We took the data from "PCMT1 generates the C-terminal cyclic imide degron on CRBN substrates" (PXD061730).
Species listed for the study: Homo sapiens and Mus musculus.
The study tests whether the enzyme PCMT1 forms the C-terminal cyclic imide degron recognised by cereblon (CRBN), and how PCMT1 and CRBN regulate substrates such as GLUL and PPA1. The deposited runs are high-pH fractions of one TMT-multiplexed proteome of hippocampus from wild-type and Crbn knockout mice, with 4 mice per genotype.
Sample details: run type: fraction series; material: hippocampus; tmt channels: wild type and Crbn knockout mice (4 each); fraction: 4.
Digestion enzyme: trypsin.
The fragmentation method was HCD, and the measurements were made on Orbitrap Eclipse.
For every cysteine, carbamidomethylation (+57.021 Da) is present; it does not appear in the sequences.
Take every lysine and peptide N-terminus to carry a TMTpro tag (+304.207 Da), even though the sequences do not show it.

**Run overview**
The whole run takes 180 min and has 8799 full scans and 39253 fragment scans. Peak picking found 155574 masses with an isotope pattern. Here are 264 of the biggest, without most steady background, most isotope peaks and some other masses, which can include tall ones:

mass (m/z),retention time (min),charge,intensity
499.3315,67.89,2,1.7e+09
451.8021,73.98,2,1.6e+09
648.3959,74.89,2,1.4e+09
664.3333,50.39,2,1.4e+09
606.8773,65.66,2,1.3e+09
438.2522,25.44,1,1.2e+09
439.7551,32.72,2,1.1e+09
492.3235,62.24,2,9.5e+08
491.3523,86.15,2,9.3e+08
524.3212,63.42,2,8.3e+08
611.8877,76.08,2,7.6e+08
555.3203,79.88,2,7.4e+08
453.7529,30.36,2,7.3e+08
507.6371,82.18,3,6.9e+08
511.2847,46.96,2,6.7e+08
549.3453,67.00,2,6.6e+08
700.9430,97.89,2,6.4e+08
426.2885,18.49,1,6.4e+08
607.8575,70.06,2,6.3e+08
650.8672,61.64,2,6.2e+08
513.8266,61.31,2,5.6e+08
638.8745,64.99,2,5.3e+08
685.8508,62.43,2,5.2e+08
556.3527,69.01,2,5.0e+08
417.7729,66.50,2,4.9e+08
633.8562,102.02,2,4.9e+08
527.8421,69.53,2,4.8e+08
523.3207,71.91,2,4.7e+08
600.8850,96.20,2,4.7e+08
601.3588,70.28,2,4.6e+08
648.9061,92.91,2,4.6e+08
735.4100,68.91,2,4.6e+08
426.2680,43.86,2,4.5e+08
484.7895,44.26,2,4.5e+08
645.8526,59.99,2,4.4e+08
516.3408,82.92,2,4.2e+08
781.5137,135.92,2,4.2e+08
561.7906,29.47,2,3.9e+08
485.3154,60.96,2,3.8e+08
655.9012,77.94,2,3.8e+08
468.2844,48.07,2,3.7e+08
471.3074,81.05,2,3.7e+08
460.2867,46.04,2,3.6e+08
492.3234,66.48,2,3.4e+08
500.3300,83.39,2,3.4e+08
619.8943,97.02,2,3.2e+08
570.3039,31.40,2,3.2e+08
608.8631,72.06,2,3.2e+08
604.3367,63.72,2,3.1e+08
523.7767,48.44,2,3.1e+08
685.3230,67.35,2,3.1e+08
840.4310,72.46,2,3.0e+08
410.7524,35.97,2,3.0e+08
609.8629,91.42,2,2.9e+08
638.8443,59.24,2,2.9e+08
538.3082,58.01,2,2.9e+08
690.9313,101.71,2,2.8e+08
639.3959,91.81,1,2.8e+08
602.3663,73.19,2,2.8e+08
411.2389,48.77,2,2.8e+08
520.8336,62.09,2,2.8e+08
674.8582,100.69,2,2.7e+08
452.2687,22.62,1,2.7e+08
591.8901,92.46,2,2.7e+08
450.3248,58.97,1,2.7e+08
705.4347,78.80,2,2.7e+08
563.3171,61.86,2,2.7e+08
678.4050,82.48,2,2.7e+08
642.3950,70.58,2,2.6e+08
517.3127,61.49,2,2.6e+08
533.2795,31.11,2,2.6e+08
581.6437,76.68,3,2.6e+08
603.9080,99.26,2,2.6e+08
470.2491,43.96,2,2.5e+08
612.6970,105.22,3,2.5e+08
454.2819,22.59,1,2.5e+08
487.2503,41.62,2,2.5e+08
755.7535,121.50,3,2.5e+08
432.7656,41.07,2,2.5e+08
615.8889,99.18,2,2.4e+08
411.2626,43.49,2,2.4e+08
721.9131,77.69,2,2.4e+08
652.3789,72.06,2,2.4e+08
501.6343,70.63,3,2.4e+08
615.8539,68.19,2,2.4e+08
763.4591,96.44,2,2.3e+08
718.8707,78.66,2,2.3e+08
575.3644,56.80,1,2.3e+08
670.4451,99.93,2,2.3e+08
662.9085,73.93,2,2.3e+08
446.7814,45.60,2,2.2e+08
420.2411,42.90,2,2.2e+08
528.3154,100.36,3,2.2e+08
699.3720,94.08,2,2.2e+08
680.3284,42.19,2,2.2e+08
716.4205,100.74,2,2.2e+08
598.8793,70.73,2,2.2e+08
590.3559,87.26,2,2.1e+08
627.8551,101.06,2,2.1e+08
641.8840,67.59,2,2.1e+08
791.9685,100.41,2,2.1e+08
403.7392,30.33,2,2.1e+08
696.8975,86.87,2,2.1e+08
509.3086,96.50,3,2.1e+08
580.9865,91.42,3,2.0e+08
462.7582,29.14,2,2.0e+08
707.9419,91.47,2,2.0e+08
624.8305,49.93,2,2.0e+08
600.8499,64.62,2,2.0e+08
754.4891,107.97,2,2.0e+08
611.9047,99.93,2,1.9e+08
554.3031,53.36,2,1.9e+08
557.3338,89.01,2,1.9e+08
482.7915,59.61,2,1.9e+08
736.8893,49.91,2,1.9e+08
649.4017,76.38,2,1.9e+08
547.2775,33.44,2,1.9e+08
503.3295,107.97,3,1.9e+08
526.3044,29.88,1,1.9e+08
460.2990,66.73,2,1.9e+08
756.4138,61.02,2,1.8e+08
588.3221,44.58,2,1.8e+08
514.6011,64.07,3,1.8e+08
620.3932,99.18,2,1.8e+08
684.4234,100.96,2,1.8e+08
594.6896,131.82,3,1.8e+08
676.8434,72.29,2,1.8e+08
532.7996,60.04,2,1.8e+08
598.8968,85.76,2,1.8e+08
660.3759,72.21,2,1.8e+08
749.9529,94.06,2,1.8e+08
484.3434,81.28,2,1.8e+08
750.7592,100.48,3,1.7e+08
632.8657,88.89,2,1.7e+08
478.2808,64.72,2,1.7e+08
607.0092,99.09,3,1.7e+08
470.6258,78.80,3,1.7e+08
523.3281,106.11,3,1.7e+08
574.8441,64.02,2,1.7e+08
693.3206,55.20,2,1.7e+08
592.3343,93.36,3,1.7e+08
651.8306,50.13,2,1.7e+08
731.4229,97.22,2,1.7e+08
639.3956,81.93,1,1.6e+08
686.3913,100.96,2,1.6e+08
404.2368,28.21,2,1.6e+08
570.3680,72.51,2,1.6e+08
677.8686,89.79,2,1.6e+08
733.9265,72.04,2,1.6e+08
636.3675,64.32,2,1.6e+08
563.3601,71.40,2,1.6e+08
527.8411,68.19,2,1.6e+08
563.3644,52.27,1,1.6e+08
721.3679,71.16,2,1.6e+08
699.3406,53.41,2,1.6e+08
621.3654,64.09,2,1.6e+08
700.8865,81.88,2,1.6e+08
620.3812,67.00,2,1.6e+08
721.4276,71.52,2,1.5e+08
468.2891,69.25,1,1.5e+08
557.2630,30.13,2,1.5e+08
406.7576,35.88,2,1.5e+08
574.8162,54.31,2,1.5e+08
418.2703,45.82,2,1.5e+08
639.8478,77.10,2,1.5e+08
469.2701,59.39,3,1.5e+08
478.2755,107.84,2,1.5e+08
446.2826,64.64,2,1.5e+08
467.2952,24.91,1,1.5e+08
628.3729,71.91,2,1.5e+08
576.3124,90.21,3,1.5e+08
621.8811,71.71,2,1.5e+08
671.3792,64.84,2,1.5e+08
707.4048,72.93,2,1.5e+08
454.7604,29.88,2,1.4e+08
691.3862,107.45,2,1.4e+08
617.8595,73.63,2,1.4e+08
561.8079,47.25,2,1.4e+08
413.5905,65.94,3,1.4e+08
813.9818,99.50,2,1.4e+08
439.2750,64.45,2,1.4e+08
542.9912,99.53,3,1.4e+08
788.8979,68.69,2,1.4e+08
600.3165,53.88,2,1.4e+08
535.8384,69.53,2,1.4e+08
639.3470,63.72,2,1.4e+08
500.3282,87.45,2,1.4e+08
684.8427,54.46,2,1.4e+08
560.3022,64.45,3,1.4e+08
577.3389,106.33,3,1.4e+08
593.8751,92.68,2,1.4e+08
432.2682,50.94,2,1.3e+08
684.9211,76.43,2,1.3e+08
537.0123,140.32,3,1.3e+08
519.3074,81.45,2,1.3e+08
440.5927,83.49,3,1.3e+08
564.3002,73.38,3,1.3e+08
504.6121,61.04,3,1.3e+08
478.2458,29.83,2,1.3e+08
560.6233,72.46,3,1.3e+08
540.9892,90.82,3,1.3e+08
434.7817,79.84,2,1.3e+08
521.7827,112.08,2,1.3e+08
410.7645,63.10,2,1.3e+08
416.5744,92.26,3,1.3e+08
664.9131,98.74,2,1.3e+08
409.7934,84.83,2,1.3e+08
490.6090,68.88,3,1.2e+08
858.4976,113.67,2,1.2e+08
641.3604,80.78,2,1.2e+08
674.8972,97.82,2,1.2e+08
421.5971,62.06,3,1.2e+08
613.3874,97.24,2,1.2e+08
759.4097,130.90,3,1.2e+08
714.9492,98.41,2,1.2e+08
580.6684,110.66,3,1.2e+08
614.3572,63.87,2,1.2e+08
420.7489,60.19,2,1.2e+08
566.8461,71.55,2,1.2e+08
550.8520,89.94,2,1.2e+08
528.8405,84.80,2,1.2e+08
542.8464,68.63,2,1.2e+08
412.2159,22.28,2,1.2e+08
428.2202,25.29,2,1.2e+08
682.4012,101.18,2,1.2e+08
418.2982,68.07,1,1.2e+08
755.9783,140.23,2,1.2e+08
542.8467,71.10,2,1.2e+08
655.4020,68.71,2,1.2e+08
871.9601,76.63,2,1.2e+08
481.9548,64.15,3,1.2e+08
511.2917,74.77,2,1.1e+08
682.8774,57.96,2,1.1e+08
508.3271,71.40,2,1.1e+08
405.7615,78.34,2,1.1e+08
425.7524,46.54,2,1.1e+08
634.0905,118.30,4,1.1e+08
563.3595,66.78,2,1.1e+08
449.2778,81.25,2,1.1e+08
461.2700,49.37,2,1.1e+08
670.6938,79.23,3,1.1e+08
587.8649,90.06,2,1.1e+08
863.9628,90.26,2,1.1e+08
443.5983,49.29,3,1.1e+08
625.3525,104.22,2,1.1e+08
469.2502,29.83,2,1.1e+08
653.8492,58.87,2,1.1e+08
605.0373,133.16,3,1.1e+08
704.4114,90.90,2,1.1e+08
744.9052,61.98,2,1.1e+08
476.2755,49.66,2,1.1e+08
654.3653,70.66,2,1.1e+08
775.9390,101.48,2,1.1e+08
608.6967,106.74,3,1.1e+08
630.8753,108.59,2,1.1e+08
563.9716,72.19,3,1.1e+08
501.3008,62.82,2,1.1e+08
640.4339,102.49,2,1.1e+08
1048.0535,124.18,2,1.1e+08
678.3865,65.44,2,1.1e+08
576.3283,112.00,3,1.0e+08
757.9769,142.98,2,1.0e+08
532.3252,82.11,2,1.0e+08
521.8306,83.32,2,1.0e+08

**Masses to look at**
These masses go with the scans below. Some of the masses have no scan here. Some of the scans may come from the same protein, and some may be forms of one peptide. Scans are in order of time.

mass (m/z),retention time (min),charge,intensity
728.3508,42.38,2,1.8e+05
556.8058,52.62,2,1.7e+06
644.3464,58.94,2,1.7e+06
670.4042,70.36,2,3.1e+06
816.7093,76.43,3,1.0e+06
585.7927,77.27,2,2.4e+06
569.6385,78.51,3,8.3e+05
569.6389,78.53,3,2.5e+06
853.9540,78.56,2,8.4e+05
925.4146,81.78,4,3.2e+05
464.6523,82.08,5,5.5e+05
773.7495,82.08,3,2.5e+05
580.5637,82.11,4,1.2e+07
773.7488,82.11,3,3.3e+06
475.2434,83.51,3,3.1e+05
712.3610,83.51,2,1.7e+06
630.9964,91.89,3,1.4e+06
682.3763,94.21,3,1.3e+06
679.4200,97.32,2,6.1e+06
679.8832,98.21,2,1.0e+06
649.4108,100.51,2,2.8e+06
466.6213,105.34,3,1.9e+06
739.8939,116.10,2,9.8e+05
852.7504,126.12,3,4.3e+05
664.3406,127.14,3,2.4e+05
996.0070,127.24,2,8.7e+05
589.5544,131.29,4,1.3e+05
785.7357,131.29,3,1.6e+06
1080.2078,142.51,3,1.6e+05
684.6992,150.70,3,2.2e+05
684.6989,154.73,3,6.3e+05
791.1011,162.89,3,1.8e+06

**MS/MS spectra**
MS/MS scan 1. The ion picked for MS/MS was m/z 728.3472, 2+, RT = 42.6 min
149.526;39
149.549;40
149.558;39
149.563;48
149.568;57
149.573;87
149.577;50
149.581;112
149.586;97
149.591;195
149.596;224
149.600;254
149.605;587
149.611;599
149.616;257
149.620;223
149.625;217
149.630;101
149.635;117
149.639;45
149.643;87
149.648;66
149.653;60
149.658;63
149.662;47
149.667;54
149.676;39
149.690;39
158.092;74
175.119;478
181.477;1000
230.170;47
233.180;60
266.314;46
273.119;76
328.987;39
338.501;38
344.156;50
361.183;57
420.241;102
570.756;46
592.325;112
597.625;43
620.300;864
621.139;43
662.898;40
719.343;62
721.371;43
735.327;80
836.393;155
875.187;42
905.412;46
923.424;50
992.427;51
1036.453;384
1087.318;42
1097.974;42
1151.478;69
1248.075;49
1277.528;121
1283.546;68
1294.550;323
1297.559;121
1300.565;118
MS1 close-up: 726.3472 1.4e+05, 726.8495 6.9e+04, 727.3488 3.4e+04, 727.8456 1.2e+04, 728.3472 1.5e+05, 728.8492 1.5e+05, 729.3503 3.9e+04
Top hit: DTAEDSATADR
Reliability: 99%
Annotated peaks:
y1: 175.119
y3: 361.183
y6: 620.300
y7: 735.327
y10: 1036.453
b1: 420.241
b3: 592.325
b4: 721.371
b5: 836.393
b6: 923.424
y1-NH3: 158.092
y2-NH3: 273.119
y3-NH3: 344.156
b6-H2O: 905.412
precursor-H2O 2+: 719.343

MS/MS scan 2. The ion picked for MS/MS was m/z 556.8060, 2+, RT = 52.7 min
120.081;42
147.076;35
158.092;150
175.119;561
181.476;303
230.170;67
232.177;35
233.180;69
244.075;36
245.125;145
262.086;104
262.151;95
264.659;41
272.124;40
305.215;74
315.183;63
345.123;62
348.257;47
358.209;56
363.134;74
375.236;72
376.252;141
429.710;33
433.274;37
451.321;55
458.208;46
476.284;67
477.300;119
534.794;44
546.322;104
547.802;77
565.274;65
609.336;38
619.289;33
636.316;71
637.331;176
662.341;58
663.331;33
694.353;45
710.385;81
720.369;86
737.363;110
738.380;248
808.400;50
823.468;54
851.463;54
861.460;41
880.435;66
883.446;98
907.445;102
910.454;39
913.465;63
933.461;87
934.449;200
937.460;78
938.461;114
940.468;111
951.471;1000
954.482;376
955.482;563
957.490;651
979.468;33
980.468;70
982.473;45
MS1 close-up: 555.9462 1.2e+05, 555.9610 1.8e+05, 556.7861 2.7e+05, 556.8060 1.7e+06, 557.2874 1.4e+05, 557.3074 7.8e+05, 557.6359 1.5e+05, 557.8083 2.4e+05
Top hit: ATCTLSR
Reliability: 99%
Annotated peaks:
y1: 175.119
y2: 262.151
y3: 375.236
y4: 476.284
y5: 636.316
y6: 737.363
b1: 376.252
b2: 477.300
b3: 637.331
b4: 738.380
b5: 851.463
y1-NH3: 158.092
y2-NH3: 245.125
y3-NH3: 358.209
y5-NH3: 619.289
b4-H2O: 720.369
a1: 348.257
a3: 609.336
a4: 710.385
a5: 823.468
precursor-H2O 2+: 547.802
TCT-H2O internal: 345.123
TCT internal: 363.134
tag ion: 305.215

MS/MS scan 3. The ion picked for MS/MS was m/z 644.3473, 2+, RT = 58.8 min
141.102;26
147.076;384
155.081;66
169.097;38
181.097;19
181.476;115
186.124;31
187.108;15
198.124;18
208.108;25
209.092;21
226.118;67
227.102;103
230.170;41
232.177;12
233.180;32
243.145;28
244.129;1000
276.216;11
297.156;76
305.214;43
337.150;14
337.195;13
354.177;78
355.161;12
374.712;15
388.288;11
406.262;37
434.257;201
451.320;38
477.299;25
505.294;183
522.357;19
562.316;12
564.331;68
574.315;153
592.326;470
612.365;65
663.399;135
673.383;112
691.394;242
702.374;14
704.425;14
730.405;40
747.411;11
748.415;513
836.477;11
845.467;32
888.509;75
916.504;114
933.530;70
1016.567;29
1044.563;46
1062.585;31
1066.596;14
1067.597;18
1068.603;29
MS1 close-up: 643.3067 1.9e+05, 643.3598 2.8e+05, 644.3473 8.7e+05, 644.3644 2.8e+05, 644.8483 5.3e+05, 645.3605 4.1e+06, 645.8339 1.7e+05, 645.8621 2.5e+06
Top hit: EASVGPAQPQ
Reliability: 99%
Annotated peaks:
y1: 147.076
y2: 244.129
b1: 434.257
b2: 505.294
b3: 592.326
b4: 691.394
b5: 748.415
b6: 845.467
b7: 916.504
b8: 1044.563
y2-H2O: 226.118
y2-NH3: 227.102
y3-H2O: 354.177
y3-NH3: 355.161
b3-H2O: 574.315
b4-H2O: 673.383
b5-H2O: 730.405
a1: 406.262
a2: 477.299
a3: 564.331
a4: 663.399
a7: 888.509
a8: 1016.567
PA-CO internal: 141.102
GP internal: 155.081
PA internal: 169.097
SV internal: 187.108
PAQ internal: 297.156
tag ion: 305.214

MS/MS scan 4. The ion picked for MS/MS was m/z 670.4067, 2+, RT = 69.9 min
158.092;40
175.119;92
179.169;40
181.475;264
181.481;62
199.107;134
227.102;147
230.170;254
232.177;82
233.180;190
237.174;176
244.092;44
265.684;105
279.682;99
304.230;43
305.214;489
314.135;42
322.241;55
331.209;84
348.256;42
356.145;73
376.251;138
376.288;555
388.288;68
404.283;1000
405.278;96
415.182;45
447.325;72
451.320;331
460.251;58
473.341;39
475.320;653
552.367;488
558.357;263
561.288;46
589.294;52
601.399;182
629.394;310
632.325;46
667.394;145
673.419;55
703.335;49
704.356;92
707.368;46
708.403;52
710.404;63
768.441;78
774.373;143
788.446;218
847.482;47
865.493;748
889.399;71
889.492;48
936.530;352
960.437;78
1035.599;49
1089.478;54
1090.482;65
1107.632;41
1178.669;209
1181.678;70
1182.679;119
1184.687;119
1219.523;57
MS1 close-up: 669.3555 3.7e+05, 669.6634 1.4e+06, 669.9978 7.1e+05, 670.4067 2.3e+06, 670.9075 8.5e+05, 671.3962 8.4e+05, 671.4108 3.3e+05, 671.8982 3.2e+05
Top hit: VAPTDTK
Reliability: 99%
Annotated peaks:
y1: 451.320
y2: 552.367
y3: 667.394
y4: 768.441
y5: 865.493
y6: 936.530
b1: 404.283
b2: 475.320
b4: 673.419
b5: 788.446
b6: 889.492
y5-H2O: 847.482
y6-NH3 2+: 460.251
a1: 376.288
a2: 447.325
PT internal: 199.107
PTD internal: 314.135
PTDT internal: 415.182
tag ion: 305.214

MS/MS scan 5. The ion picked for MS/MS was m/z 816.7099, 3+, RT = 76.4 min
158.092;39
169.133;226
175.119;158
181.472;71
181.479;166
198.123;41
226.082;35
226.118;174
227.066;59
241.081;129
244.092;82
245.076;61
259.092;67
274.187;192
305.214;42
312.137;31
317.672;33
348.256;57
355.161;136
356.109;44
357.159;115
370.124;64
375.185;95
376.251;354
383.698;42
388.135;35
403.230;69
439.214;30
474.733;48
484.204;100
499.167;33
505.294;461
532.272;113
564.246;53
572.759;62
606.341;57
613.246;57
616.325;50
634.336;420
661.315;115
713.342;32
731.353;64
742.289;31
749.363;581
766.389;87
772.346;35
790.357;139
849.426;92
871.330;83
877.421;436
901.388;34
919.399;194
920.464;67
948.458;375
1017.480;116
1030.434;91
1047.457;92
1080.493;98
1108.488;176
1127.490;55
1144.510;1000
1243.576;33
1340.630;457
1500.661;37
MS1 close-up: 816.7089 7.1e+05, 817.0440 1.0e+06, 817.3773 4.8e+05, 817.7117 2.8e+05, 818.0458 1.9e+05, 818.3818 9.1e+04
Top hit: AEEDQACPVPQEEEEEVR
Reliability: 99%
Annotated peaks:
y1: 175.119
y2: 274.187
y3: 403.230
y4: 532.272
y5: 661.315
y6: 790.357
y7: 919.399
y8: 1047.457
y9: 1144.510
y9 2+: 572.759
y10: 1243.576
y11: 1340.630
y12: 1500.661
b1: 376.251
b2: 505.294
b3: 634.336
b4: 749.363
b5: 877.421
b6: 948.458
b7: 1108.488
y1-NH3: 158.092
y6-H2O: 772.346
y7-H2O: 901.388
y8-NH3: 1030.434
y9-NH3: 1127.490
y9-NH3 2+: 564.246
b3-H2O: 616.325
b4-H2O: 731.353
a1: 348.256
a3: 606.341
a5: 849.426
a6: 920.464
a7: 1080.493
PQ-CO internal: 198.123
PQ internal: 226.118
ED-H2O internal: 227.066
EE-H2O internal: 241.081
DQ internal: 244.092
ED internal: 245.076
EE internal: 259.092
PQE internal: 355.161
CPV internal: 357.159
EEE-H2O internal: 370.124
EEE internal: 388.135
PQEE internal: 484.204
PQEEE internal: 613.246
PQEEEE internal: 742.289
tag ion: 305.214

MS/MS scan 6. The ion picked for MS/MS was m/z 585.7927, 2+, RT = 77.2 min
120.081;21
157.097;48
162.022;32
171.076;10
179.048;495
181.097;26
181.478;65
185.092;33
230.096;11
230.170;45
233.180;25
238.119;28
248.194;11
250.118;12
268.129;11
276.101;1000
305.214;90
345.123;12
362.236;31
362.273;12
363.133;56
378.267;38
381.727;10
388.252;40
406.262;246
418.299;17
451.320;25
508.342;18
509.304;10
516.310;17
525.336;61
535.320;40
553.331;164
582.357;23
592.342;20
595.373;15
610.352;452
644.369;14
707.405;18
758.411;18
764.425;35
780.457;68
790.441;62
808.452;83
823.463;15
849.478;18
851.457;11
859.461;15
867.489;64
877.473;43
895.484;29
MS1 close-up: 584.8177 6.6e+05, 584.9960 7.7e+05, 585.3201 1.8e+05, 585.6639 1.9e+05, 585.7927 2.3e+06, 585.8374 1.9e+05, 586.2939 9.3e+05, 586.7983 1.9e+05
Top hit: TFGPTSPC
Reliability: 99%
Annotated peaks:
y1: 179.048
y2: 276.101
y3: 363.133
b1: 406.262
b2: 553.331
b3: 610.352
b4: 707.405
b5: 808.452
b6: 895.484
y3-H2O: 345.123
b2-H2O: 535.320
b3-H2O: 592.342
b5-H2O: 790.441
b6-H2O: 877.473
a1: 378.267
a2: 525.336
a3: 582.357
a5: 780.457
a6: 867.489
SP-CO internal: 157.097
SP internal: 185.092
immonium F: 120.081
tag ion: 305.214

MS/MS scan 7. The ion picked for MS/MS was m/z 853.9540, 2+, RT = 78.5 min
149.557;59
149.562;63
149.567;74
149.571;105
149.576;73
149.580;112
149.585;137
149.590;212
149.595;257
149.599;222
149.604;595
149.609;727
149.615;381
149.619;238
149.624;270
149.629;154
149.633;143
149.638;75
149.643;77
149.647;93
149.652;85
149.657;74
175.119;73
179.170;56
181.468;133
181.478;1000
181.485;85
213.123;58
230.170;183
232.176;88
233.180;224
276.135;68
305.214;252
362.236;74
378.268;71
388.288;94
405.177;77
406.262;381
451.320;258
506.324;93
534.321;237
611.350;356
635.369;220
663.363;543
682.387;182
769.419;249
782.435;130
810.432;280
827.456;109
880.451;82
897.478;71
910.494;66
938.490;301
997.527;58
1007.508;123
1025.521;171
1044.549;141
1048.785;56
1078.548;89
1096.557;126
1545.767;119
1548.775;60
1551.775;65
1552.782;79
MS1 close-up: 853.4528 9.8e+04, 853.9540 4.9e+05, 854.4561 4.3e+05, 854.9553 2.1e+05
Top hit: TQEFQSACK
Reliability: 99%
Annotated peaks:
y1: 451.320
y2: 611.350
y3: 682.387
y4: 769.419
y5: 897.478
y6: 1044.549
b1: 406.262
b2: 534.321
b3: 663.363
b4: 810.432
b5: 938.490
b6: 1025.521
b7: 1096.557
y5-NH3: 880.451
b6-H2O: 1007.508
b7-H2O: 1078.548
a1: 378.268
a2: 506.324
a3: 635.369
a4: 782.435
a5: 910.494
a6: 997.527
QEF internal: 405.177
tag ion: 305.214

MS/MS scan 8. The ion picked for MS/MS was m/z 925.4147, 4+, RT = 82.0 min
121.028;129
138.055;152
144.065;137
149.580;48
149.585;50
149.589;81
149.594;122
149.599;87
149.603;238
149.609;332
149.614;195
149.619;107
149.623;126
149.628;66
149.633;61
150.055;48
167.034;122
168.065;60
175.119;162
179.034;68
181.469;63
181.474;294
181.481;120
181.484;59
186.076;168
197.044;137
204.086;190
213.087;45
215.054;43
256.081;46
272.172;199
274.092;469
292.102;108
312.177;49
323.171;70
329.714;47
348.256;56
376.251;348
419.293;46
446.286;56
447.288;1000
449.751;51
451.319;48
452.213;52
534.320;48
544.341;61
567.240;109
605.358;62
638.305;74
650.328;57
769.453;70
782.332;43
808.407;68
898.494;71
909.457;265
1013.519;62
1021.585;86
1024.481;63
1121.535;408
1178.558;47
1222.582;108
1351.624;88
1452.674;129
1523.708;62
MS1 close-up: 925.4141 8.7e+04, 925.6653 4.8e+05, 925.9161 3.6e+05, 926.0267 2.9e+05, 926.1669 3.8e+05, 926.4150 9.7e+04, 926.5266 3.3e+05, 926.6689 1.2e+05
Top hit: not identified

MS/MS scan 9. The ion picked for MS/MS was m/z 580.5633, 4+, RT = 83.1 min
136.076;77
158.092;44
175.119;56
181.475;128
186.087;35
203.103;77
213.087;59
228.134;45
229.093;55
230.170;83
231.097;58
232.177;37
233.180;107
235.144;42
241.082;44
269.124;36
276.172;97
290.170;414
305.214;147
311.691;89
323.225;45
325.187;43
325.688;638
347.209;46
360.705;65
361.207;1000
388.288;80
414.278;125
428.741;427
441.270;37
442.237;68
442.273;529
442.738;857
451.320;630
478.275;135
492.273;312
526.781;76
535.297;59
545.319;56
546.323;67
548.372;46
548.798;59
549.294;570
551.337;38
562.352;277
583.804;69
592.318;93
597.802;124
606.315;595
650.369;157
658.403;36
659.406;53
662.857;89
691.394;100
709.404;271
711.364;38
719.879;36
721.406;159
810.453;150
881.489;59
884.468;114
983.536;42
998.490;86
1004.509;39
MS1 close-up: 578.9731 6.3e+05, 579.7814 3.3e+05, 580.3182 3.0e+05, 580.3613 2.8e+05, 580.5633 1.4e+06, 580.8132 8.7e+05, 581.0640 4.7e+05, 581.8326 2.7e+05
Top hit: HHAAYVNNLNATEEK
Reliability: 99%
Annotated peaks:
y1: 451.320
y3: 709.404
y4: 810.453
y5: 881.489
b1: 442.273
b2 2+: 290.170
b3: 650.369
b3 2+: 325.688
b4: 721.406
b4 2+: 361.207
b5: 884.468
b5 2+: 442.738
b6: 983.536
b6 2+: 492.273
b7 2+: 549.294
b8 2+: 606.315
b9 2+: 662.857
b9 3+: 442.237
b10 2+: 719.879
y2-H2O: 562.352
y3-H2O: 691.394
b8-NH3 2+: 597.802
b10-NH3 2+: 711.364
a1: 414.278
a2: 551.337
NA-CO internal: 158.092
NA internal: 186.087
TE-CO internal: 203.103
TE-H2O internal: 213.087
NL internal: 228.134
NN internal: 229.093
TE internal: 231.097
immonium Y: 136.076
tag ion: 305.214

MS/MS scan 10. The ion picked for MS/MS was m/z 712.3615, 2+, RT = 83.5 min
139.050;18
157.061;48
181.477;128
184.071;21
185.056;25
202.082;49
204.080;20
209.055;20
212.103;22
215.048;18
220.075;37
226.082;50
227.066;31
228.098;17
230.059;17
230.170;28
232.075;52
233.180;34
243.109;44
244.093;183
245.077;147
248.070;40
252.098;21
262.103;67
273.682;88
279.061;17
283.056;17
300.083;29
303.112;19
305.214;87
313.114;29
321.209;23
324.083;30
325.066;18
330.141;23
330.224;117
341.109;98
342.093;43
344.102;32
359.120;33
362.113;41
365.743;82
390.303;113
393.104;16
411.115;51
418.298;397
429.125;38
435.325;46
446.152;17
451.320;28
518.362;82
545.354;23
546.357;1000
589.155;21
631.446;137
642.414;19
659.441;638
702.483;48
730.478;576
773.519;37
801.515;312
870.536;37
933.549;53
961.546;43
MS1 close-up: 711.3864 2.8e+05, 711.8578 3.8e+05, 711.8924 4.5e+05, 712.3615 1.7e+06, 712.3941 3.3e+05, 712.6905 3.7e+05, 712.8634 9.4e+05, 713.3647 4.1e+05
Top hit: LQIAACSNQD
Reliability: 99%
Annotated peaks:
y2: 262.103
b1: 418.298
b2: 546.357
b3: 659.441
b4: 730.478
b5: 801.515
b6: 961.546
y2-H2O: 244.093
y2-NH3: 245.077
y3-NH3: 359.120
y4-NH3: 446.152
b3-NH3: 642.414
a1: 390.303
a2: 518.362
a3: 631.446
a4: 702.483
a5: 773.519
a6: 933.549
SN-H2O internal: 184.071
SN internal: 202.082
AC-CO internal: 204.080
CS-CO internal: 220.075
CS-H2O internal: 230.059
AC internal: 232.075
NQ internal: 243.109
CS internal: 248.070
AAC internal: 303.112
SNQ internal: 330.141
CSN-H2O internal: 344.102
CSN internal: 362.113
tag ion: 305.214

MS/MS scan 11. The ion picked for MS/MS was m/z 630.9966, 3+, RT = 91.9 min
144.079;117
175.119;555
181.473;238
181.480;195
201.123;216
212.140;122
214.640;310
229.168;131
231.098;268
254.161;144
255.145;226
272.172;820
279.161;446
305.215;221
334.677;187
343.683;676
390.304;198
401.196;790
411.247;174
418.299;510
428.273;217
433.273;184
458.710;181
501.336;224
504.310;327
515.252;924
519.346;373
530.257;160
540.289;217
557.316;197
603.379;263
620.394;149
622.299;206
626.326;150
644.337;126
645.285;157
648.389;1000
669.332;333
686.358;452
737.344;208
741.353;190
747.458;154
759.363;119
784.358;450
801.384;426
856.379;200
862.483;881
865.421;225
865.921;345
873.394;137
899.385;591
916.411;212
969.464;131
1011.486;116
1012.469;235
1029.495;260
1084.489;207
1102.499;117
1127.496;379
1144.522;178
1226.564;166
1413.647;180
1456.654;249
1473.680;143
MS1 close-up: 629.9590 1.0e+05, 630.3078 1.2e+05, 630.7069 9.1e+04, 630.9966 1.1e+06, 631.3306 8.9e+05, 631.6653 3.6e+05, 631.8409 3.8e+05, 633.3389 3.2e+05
Top hit: LTEVDIDDEERPR
Reliability: 99%
Annotated peaks:
y1: 175.119
y2: 272.172
y3: 428.273
y3 2+: 214.640
y4: 557.316
y4 2+: 279.161
y5: 686.358
y5 2+: 343.683
y6: 801.384
y6 2+: 401.196
y7: 916.411
y7 2+: 458.710
y8: 1029.495
y8 2+: 515.252
y9: 1144.522
y10 2+: 622.299
y12: 1473.680
y12 2+: 737.344
b1: 418.299
b2: 519.346
b3: 648.389
b4: 747.458
b5: 862.483
y2-H2O: 254.161
y2-NH3: 255.145
y3-NH3: 411.247
y4-NH3: 540.289
y5-NH3: 669.332
y5-H2O 2+: 334.677
y6-NH3: 784.358
y7-NH3: 899.385
y8-H2O: 1011.486
y8-NH3: 1012.469
y9-NH3: 1127.496
y10-NH3: 1226.564
y12-NH3: 1456.654
b2-H2O: 501.336
a1: 390.304
a3: 620.394
TE internal: 231.098
tag ion: 305.215

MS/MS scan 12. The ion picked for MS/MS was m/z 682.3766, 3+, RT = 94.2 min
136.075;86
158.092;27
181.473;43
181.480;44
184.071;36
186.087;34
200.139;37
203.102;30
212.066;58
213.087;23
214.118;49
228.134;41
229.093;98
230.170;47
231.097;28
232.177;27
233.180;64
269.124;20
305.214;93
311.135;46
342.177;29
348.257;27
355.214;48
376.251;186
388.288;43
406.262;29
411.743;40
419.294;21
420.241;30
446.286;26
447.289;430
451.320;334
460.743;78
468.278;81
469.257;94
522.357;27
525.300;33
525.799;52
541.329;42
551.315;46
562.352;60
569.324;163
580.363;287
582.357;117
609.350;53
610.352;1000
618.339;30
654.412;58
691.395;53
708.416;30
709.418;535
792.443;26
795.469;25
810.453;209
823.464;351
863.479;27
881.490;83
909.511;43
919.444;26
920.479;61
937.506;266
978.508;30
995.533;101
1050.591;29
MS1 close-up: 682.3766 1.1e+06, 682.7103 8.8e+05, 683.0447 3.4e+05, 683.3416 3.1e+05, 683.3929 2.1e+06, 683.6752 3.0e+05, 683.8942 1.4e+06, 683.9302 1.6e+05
Against scan 9, this peptide measures about 274.12 Da lighter. The peaks in common include that scan's y1, y4 and y5. Moved by the same mass: scan 9's b3 to 376.251 (b1 here), b4 to 447.289 (b2 here), b5 to 610.352 (b3 here), b6 to 709.418 (b4 here).
Top hit: AAYVNNLNATEEK
Reliability: 99%
Annotated peaks:
y1: 451.320
y2: 580.363
y4: 810.453
y5: 881.490
y6: 995.533
b1: 376.251
b2: 447.289
b3: 610.352
b4: 709.418
b5: 823.464
b6: 937.506
b7: 1050.591
y2-H2O: 562.352
y3-H2O: 691.395
y4-H2O: 792.443
y5-H2O: 863.479
y6-NH3: 978.508
b6-NH3: 920.479
a1: 348.257
a2: 419.294
a3: 582.357
a5: 795.469
a6: 909.511
NA-CO internal: 158.092
NA internal: 186.087
NL-CO internal: 200.139
TE-CO internal: 203.102
TE-H2O internal: 213.087
VN internal: 214.118
NL internal: 228.134
NN internal: 229.093
TE internal: 231.097
NNL internal: 342.177
immonium Y: 136.075
tag ion: 305.214

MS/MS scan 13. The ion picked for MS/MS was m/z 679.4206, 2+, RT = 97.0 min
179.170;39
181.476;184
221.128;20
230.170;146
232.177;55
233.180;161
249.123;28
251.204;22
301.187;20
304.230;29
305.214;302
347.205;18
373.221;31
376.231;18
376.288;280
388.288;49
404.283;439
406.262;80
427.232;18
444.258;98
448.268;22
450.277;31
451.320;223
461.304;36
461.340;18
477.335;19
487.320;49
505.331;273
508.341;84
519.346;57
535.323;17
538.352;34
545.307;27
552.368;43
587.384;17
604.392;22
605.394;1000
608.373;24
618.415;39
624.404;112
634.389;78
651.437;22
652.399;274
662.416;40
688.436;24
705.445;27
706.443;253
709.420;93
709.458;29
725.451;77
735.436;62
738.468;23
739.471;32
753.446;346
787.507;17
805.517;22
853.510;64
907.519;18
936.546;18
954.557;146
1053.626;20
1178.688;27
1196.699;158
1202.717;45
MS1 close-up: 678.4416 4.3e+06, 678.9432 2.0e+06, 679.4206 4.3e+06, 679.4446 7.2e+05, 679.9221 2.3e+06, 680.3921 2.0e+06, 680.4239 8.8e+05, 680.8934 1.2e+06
Top hit: VTFTPGK
Reliability: 99%
Annotated peaks:
y1: 451.320
y2: 508.341
y3: 605.394
y4: 706.443
y5: 853.510
y6: 954.557
b1: 404.283
b2: 505.331
b3: 652.399
b4: 753.446
b6: 907.519
y3-H2O: 587.384
y4-H2O: 688.436
y6-H2O: 936.546
b2-H2O: 487.320
b3-H2O: 634.389
b4-H2O: 735.436
a1: 376.288
a2: 477.335
a3: 624.404
a4: 725.451
TF-CO internal: 221.128
TF internal: 249.123
tag ion: 305.214

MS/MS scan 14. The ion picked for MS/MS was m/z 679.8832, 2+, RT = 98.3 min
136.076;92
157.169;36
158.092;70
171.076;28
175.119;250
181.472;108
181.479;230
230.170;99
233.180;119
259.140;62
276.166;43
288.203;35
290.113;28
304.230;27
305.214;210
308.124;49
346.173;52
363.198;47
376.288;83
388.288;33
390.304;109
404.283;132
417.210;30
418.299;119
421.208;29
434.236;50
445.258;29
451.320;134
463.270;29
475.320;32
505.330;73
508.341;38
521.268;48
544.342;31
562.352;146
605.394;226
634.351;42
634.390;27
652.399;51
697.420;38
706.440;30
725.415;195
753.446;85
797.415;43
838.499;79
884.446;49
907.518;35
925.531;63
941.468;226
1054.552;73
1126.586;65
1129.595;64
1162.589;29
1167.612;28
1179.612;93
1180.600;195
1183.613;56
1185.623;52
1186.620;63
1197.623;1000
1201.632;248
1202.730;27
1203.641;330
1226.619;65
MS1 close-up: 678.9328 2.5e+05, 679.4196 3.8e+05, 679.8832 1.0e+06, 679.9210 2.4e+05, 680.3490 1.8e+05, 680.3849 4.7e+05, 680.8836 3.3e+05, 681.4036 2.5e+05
Top hit: IGSYLSASTR
Reliability: 99%
Annotated peaks:
y1: 175.119
y2: 276.166
y3: 363.198
y4: 434.236
y5: 521.268
y6: 634.351
y7: 797.415
y8: 884.446
y9: 941.468
b1: 418.299
b2: 475.320
b3: 562.352
b4: 725.415
b5: 838.499
b6: 925.531
y1-NH3: 158.092
y2-NH3: 259.140
y3-NH3: 346.173
y4-NH3: 417.210
b3-H2O: 544.342
b6-H2O: 907.518
a1: 390.304
a4: 697.420
GSY-H2O internal: 290.113
GSY internal: 308.124
GSYL internal: 421.208
immonium Y: 136.076
tag ion: 305.214

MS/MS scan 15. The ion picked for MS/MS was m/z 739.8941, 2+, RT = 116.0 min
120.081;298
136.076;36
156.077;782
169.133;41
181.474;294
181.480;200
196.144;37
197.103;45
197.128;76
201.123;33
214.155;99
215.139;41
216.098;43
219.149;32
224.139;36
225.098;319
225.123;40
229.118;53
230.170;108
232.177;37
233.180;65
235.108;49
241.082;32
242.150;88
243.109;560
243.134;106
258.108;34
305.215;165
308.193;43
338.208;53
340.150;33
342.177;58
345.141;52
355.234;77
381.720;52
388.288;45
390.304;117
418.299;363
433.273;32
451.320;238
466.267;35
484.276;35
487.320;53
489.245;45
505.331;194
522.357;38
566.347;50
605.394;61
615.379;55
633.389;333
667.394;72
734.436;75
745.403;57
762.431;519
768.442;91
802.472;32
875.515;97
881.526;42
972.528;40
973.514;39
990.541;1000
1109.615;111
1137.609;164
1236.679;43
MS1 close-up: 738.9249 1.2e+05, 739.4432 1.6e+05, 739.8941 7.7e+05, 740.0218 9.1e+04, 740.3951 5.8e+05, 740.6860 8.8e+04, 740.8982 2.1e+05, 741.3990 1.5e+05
Top hit: LSQELDFVSH
Reliability: 99%
Annotated peaks:
y1: 156.077
y2: 243.109
y3: 342.177
y4: 489.245
b1: 418.299
b2: 505.331
b3: 633.389
b4: 762.431
b5: 875.515
b6: 990.541
b7: 1137.609
b8: 1236.679
y2-H2O: 225.098
b2-H2O: 487.320
b3-H2O: 615.379
b4-NH3: 745.403
b6-H2O: 972.528
b6-NH3: 973.514
a1: 390.304
a3: 605.394
a4: 734.436
a7: 1109.615
LD-CO internal: 201.123
EL-CO internal: 215.139
SQ internal: 216.098
EL-H2O internal: 225.123
LD internal: 229.118
EL internal: 243.134
QE internal: 258.108
SQE internal: 345.141
immonium F: 120.081
tag ion: 305.215

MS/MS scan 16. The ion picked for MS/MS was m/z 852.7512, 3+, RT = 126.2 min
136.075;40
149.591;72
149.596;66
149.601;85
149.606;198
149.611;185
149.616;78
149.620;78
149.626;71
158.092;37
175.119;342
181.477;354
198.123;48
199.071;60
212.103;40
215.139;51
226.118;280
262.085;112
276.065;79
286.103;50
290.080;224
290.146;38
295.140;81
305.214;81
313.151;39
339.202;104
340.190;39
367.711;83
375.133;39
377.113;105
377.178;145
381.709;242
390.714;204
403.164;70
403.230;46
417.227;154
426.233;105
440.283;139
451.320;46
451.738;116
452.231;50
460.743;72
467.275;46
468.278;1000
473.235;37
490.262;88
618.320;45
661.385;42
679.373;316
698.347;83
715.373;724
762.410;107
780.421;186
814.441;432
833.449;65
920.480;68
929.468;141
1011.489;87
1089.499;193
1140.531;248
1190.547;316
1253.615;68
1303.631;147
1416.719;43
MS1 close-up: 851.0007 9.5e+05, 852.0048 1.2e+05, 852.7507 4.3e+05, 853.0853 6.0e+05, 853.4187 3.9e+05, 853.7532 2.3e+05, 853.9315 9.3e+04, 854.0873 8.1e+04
Top hit: YPNTACELLTCDVPQISDR
Reliability: 99%
Annotated peaks:
y1: 175.119
y2: 290.146
y3: 377.178
y4: 490.262
y5: 618.320
y6: 715.373
y7: 814.441
y8: 929.468
y9: 1089.499
y10: 1190.547
y11: 1303.631
y12: 1416.719
b1: 468.278
b3: 679.373
b4: 780.421
b6: 1011.489
b7: 1140.531
b8: 1253.615
y1-NH3: 158.092
y4-NH3: 473.235
y6-NH3: 698.347
b4-H2O: 762.410
b5-H2O: 833.449
a1: 440.283
PQ-CO internal: 198.123
PN internal: 212.103
LT internal: 215.139
PQ internal: 226.118
TC internal: 262.085
CD internal: 276.065
CE internal: 290.080
PNT-H2O internal: 295.140
PNT internal: 313.151
PQI internal: 339.202
CDV internal: 375.133
TCD internal: 377.113
CEL internal: 403.164
PQIS internal: 426.233
immonium Y: 136.075
tag ion: 305.214

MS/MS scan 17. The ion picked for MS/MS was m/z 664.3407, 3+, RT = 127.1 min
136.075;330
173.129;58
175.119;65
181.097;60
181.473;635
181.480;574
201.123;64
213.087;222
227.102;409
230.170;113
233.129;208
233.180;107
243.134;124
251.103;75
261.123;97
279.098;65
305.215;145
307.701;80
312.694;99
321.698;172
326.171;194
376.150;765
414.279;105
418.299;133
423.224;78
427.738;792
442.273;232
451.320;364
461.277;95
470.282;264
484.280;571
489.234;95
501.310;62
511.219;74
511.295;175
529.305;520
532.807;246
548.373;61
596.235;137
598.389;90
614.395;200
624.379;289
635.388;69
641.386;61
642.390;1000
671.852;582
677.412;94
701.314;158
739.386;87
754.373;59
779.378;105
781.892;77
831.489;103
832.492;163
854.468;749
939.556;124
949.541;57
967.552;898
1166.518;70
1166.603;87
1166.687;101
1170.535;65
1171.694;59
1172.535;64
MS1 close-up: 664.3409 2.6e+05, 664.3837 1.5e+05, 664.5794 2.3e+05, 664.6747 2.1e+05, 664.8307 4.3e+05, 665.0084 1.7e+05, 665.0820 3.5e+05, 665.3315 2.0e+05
Top hit: HSLPDLPYDYGALEP
Reliability: 99%
Annotated peaks:
b1: 442.273
b2: 529.305
b3: 642.390
b3 2+: 321.698
b5: 854.468
b5 2+: 427.738
b6: 967.552
b6 2+: 484.280
b7 2+: 532.807
b9 2+: 671.852
b11 2+: 781.892
y2-H2O: 227.102
b2-H2O: 511.295
b3-H2O: 624.379
b3-H2O 2+: 312.694
b6-H2O: 949.541
a1: 414.279
a2: 501.310
a3: 614.395
a6: 939.556
SL-CO internal: 173.129
SL internal: 201.123
PD internal: 213.087
PY-CO internal: 233.129
LE internal: 243.134
YD-CO internal: 251.103
PY internal: 261.123
YD internal: 279.098
LPD internal: 326.171
PYD internal: 376.150
PDLP internal: 423.224
DLPY internal: 489.234
PYDYG internal: 596.235
PDLPYD internal: 701.314
immonium Y: 136.075
tag ion: 305.215

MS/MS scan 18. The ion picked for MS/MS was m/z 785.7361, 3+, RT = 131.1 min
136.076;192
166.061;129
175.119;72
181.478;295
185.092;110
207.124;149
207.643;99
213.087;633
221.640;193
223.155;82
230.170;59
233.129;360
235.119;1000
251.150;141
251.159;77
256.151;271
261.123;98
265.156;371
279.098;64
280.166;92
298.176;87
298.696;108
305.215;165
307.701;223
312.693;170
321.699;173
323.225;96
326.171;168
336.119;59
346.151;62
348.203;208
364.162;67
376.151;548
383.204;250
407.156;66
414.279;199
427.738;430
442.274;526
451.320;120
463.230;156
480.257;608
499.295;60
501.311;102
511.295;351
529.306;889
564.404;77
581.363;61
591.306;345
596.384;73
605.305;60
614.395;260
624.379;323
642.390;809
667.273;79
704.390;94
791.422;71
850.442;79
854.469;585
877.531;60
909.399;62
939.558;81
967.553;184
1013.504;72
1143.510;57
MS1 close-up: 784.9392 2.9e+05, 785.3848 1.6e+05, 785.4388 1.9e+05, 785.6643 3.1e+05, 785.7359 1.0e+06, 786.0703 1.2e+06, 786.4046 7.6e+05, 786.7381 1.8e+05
Against scan 17, this peptide measures about 364.19 Da heavier. The peaks in common include scan 17's b1, b2, b3, b3 2+, b5, b5 2+ and b6.
Top hit: HSLPDLPYDYGALEPHIN
Reliability: 99%
Annotated peaks:
y3: 383.204
y4: 480.257
y8: 850.442
y9: 1013.504
b1: 442.274
b1 2+: 221.640
b2: 529.306
b2 2+: 265.156
b3: 642.390
b3 2+: 321.699
b5: 854.469
b5 2+: 427.738
b6: 967.553
y4-NH3: 463.230
b2-H2O: 511.295
b2-H2O 2+: 256.151
b3-H2O: 624.379
b3-H2O 2+: 312.693
a1: 414.279
a2: 501.311
a3: 614.395
a6: 939.558
PD-CO internal: 185.092
PH-CO internal: 207.124
PD internal: 213.087
HI-CO internal: 223.155
PY-CO internal: 233.129
PH internal: 235.119
HI internal: 251.150
PY internal: 261.123
YD internal: 279.098
SLP-H2O internal: 280.166
SLP internal: 298.176
LPD internal: 326.171
DYG internal: 336.119
EPH-H2O internal: 346.151
PHI internal: 348.203
EPH internal: 364.162
PYD internal: 376.151
DYGA internal: 407.156
PYDYGA internal: 667.273
immonium Y: 136.076
tag ion: 305.215

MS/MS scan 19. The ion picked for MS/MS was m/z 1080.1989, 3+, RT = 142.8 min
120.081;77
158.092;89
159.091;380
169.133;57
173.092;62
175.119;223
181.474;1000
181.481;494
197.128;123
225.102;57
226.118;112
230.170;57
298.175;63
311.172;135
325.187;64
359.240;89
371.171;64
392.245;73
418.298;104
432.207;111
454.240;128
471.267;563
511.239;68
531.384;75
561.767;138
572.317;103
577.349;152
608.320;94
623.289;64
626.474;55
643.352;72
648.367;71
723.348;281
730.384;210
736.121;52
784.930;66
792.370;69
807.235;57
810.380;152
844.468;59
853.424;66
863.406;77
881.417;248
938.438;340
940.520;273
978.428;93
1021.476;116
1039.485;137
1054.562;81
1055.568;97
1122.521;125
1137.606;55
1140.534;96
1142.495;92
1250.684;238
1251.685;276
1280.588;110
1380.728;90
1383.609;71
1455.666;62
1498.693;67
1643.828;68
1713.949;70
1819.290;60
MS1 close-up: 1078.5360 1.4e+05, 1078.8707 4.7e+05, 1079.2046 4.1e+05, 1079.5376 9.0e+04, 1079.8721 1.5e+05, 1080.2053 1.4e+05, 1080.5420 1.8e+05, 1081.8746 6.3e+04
Top hit: SESDSAGTTWTAVFDEPVNPLSATPGAAR
Reliability: 99%
Annotated peaks:
y1: 175.119
y5: 471.267
y6: 572.317
y7: 643.352
y8: 730.384
y10: 940.520
y11: 1054.562
y13: 1250.684
b1: 392.245
b3: 608.320
b4: 723.348
b5: 810.380
b6: 881.417
b7: 938.438
b8: 1039.485
b9: 1140.534
b12: 1498.693
y1-NH3: 158.092
y5-NH3: 454.240
b5-H2O: 792.370
b6-H2O: 863.406
b8-H2O: 1021.476
b9-H2O: 1122.521
a6: 853.424
PV-CO internal: 169.133
TA internal: 173.092
PV internal: 197.128
PGA internal: 226.118
PLS internal: 298.175
PVN internal: 311.172
NPL internal: 325.187
immonium F: 120.081
immonium W: 159.091
y11 M+1: 1055.568
y13 M+1: 1251.685

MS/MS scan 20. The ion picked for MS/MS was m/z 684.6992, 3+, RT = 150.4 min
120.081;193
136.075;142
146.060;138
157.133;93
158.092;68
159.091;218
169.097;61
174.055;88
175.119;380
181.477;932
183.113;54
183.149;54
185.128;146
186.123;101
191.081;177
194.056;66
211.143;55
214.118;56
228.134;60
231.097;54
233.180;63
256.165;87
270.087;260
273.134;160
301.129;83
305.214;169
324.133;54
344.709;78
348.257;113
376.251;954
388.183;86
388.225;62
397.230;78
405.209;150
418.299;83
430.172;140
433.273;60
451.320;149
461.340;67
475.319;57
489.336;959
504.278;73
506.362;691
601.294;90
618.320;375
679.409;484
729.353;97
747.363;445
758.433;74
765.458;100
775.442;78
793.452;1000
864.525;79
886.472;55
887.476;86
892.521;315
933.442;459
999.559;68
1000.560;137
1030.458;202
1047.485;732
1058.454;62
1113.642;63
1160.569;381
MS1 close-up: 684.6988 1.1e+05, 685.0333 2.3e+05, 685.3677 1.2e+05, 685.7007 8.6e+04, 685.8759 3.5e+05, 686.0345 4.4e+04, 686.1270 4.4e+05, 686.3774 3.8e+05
Top hit: AIW[+3.9949]NVINWENVTER
Reliability: 90%
Annotated peaks:
y1: 175.119
y3: 405.209
y4: 504.278
y5: 618.320
y6: 747.363
y7: 933.442
y8: 1047.485
y9: 1160.569
b1: 376.251
b2: 489.336
b3: 679.409
b4: 793.452
b5: 892.521
y1-NH3: 158.092
y3-NH3: 388.183
y5-NH3: 601.294
y6-H2O: 729.353
y8-NH3: 1030.458
b4-H2O: 775.442
a1: 348.257
a2: 461.340
a4: 765.458
a5: 864.525
NV-CO internal: 186.123
NV internal: 214.118
IN internal: 228.134
TE internal: 231.097
NW-CO internal: 273.134
NW internal: 301.129
NWE internal: 430.172
immonium W: 159.091
tag ion: 305.214

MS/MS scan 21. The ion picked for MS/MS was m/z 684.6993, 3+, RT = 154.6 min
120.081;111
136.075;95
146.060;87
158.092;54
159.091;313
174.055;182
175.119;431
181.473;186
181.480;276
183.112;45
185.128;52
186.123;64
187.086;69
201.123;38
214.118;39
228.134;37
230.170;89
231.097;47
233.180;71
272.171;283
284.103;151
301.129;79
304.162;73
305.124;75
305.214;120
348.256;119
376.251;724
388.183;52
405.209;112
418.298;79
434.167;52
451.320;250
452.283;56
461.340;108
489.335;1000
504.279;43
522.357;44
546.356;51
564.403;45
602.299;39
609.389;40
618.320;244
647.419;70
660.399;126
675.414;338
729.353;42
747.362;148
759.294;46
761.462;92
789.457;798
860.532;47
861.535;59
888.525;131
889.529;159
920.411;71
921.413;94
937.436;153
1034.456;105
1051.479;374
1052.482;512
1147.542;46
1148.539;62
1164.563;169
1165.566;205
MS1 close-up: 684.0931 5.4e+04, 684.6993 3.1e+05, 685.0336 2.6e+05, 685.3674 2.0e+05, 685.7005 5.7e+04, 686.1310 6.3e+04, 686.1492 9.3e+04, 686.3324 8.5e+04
Same precursor as scan 20, but 4 min later. A modification may sit on another residue here, which would move the fragments between the two sites. Shared peaks include scan 20's b1, b2, y1, y3, y4, y5 and y6.
Top hit: AIWNVINW[+3.9949]ENVTER
Reliability: 90%
Annotated peaks:
y1: 175.119
y2: 304.162
y3: 405.209
y4: 504.279
y5: 618.320
y6: 747.362
y7: 937.436
y8: 1051.479
y9: 1164.563
b1: 376.251
b2: 489.335
b3: 675.414
b4: 789.457
b5: 888.525
y1-NH3: 158.092
y3-NH3: 388.183
y6-H2O: 729.353
y7-NH3: 920.411
y8-NH3: 1034.456
y9-NH3: 1147.542
a1: 348.256
a2: 461.340
a3: 647.419
a4: 761.462
a5: 860.532
VT-H2O internal: 183.112
NV-CO internal: 186.123
VT internal: 201.123
NV internal: 214.118
IN internal: 228.134
TE internal: 231.097
WN internal: 301.129
NW[+3.9949] internal: 305.124
NW[+3.9949]E internal: 434.167
immonium W: 159.091
tag ion: 305.214
y9-NH3 M+1: 1148.539
y9 M+1: 1165.566

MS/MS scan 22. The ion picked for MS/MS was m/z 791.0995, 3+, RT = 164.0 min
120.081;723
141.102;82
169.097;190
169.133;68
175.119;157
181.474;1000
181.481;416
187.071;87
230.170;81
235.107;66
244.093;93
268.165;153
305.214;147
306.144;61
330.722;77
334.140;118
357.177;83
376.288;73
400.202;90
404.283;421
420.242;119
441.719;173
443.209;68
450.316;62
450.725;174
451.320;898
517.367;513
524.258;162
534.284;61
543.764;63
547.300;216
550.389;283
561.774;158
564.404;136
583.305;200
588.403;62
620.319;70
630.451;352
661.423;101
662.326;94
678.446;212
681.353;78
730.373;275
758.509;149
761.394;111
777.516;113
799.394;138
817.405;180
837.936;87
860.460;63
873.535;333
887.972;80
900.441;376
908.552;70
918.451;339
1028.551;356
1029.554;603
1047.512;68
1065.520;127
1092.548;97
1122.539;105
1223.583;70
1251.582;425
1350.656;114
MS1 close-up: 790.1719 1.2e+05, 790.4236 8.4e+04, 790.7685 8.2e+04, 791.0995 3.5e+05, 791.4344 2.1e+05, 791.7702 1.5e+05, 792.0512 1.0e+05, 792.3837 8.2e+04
Top hit: DYFSTFGEVLMVQVK
Reliability: 99%
Annotated peaks:
y1: 451.320
y2: 550.389
y3: 678.446
y4: 777.516
y5: 908.552
b1: 420.242
b2: 583.305
b3: 730.373
b4: 817.405
b5: 918.451
b6: 1065.520
b7: 1122.539
b8: 1251.582
b9: 1350.656
y3-NH3: 661.423
b4-H2O: 799.394
b5-H2O: 900.441
b6-H2O: 1047.512
a8: 1223.583
TFG internal: 306.144
FGE internal: 334.140
immonium F: 120.081
tag ion: 305.214

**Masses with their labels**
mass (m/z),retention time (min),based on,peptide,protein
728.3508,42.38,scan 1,DTAEDSATADR,Scyl1
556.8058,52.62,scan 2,ATCTLSR,Nacad
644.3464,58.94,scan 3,EASVGPAQPQ,Ogdhl
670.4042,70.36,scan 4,VAPTDTK,Nacad
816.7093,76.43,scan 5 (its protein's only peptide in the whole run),AEEDQACPVPQEEEEEVR,Adipor1 (rests on one peptide)
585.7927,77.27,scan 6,TFGPTSPC,Ppp6r2
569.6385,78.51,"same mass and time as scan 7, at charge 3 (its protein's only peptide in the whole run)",TQEFQSACK,Stx5 (rests on one peptide)
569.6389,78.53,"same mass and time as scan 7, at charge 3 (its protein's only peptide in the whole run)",TQEFQSACK,Stx5 (rests on one peptide)
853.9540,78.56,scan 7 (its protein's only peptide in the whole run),TQEFQSACK,Stx5 (rests on one peptide)
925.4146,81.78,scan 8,unknown,-
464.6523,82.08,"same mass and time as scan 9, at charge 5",HHAAYVNNLNATEEK,Sod2
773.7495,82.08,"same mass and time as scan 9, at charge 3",HHAAYVNNLNATEEK,Sod2
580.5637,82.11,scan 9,HHAAYVNNLNATEEK,Sod2
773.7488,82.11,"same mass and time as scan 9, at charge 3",HHAAYVNNLNATEEK,Sod2
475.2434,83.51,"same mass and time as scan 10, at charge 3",LQIAACSNQD,Sod2
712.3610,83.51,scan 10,LQIAACSNQD,Sod2
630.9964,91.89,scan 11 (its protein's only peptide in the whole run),LTEVDIDDEERPR,Cwc27 (rests on one peptide)
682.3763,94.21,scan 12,AAYVNNLNATEEK,Sod2
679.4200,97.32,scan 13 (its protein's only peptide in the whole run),VTFTPGK,AFG3L2 (rests on one peptide)
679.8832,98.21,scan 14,IGSYLSASTR,Scyl1
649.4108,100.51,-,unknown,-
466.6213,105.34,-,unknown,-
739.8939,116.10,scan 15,LSQELDFVSH,Nucb1
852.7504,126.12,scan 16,YPNTACELLTCDVPQISDR,Ppp6r2
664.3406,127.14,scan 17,HSLPDLPYDYGALEP,Sod2
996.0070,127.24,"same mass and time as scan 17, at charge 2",HSLPDLPYDYGALEP,Sod2
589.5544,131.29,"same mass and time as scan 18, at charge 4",HSLPDLPYDYGALEPHIN,Sod2
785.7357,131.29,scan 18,HSLPDLPYDYGALEPHIN,Sod2
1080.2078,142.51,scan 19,SESDSAGTTWTAVFDEPVNPLSATPGAAR,Ppp6r2
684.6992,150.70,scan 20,AIW[+3.9949]NVINWENVTER,Sod2
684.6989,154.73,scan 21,AIWNVINW[+3.9949]ENVTER,Sod2
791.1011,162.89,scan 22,DYFSTFGEVLMVQVK,Tardbp

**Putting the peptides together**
- Scans 1 and 14: 2 peptides of N-terminal kinase-like protein (Scyl1, Q9EQC5). These scans cover residues 455-464 and 632-642 of its 806 residues.
- Scans 2 and 4: 2 peptides of NAC-alpha domain-containing protein 1 (Nacad, Q5SWP3). These scans cover residues 1081-1087 and 1225-1231 of its 1504 residues.
- Scans 6, 16 and 19: 3 peptides of Serine/threonine-protein phosphatase 6 regulatory subunit 2 (Ppp6r2, Q8R3Q2). These scans cover residues 77-95, 679-707 and 766-773 of its 923 residues.
- Scans 9, 10, 12, 17, 18, 20 and 21: 6 peptides of Superoxide dismutase [Mn], mitochondrial (Sod2, P09671). These scans cover residues 26-43, 54-68, 159-168 and 203-216 of its 222 residues.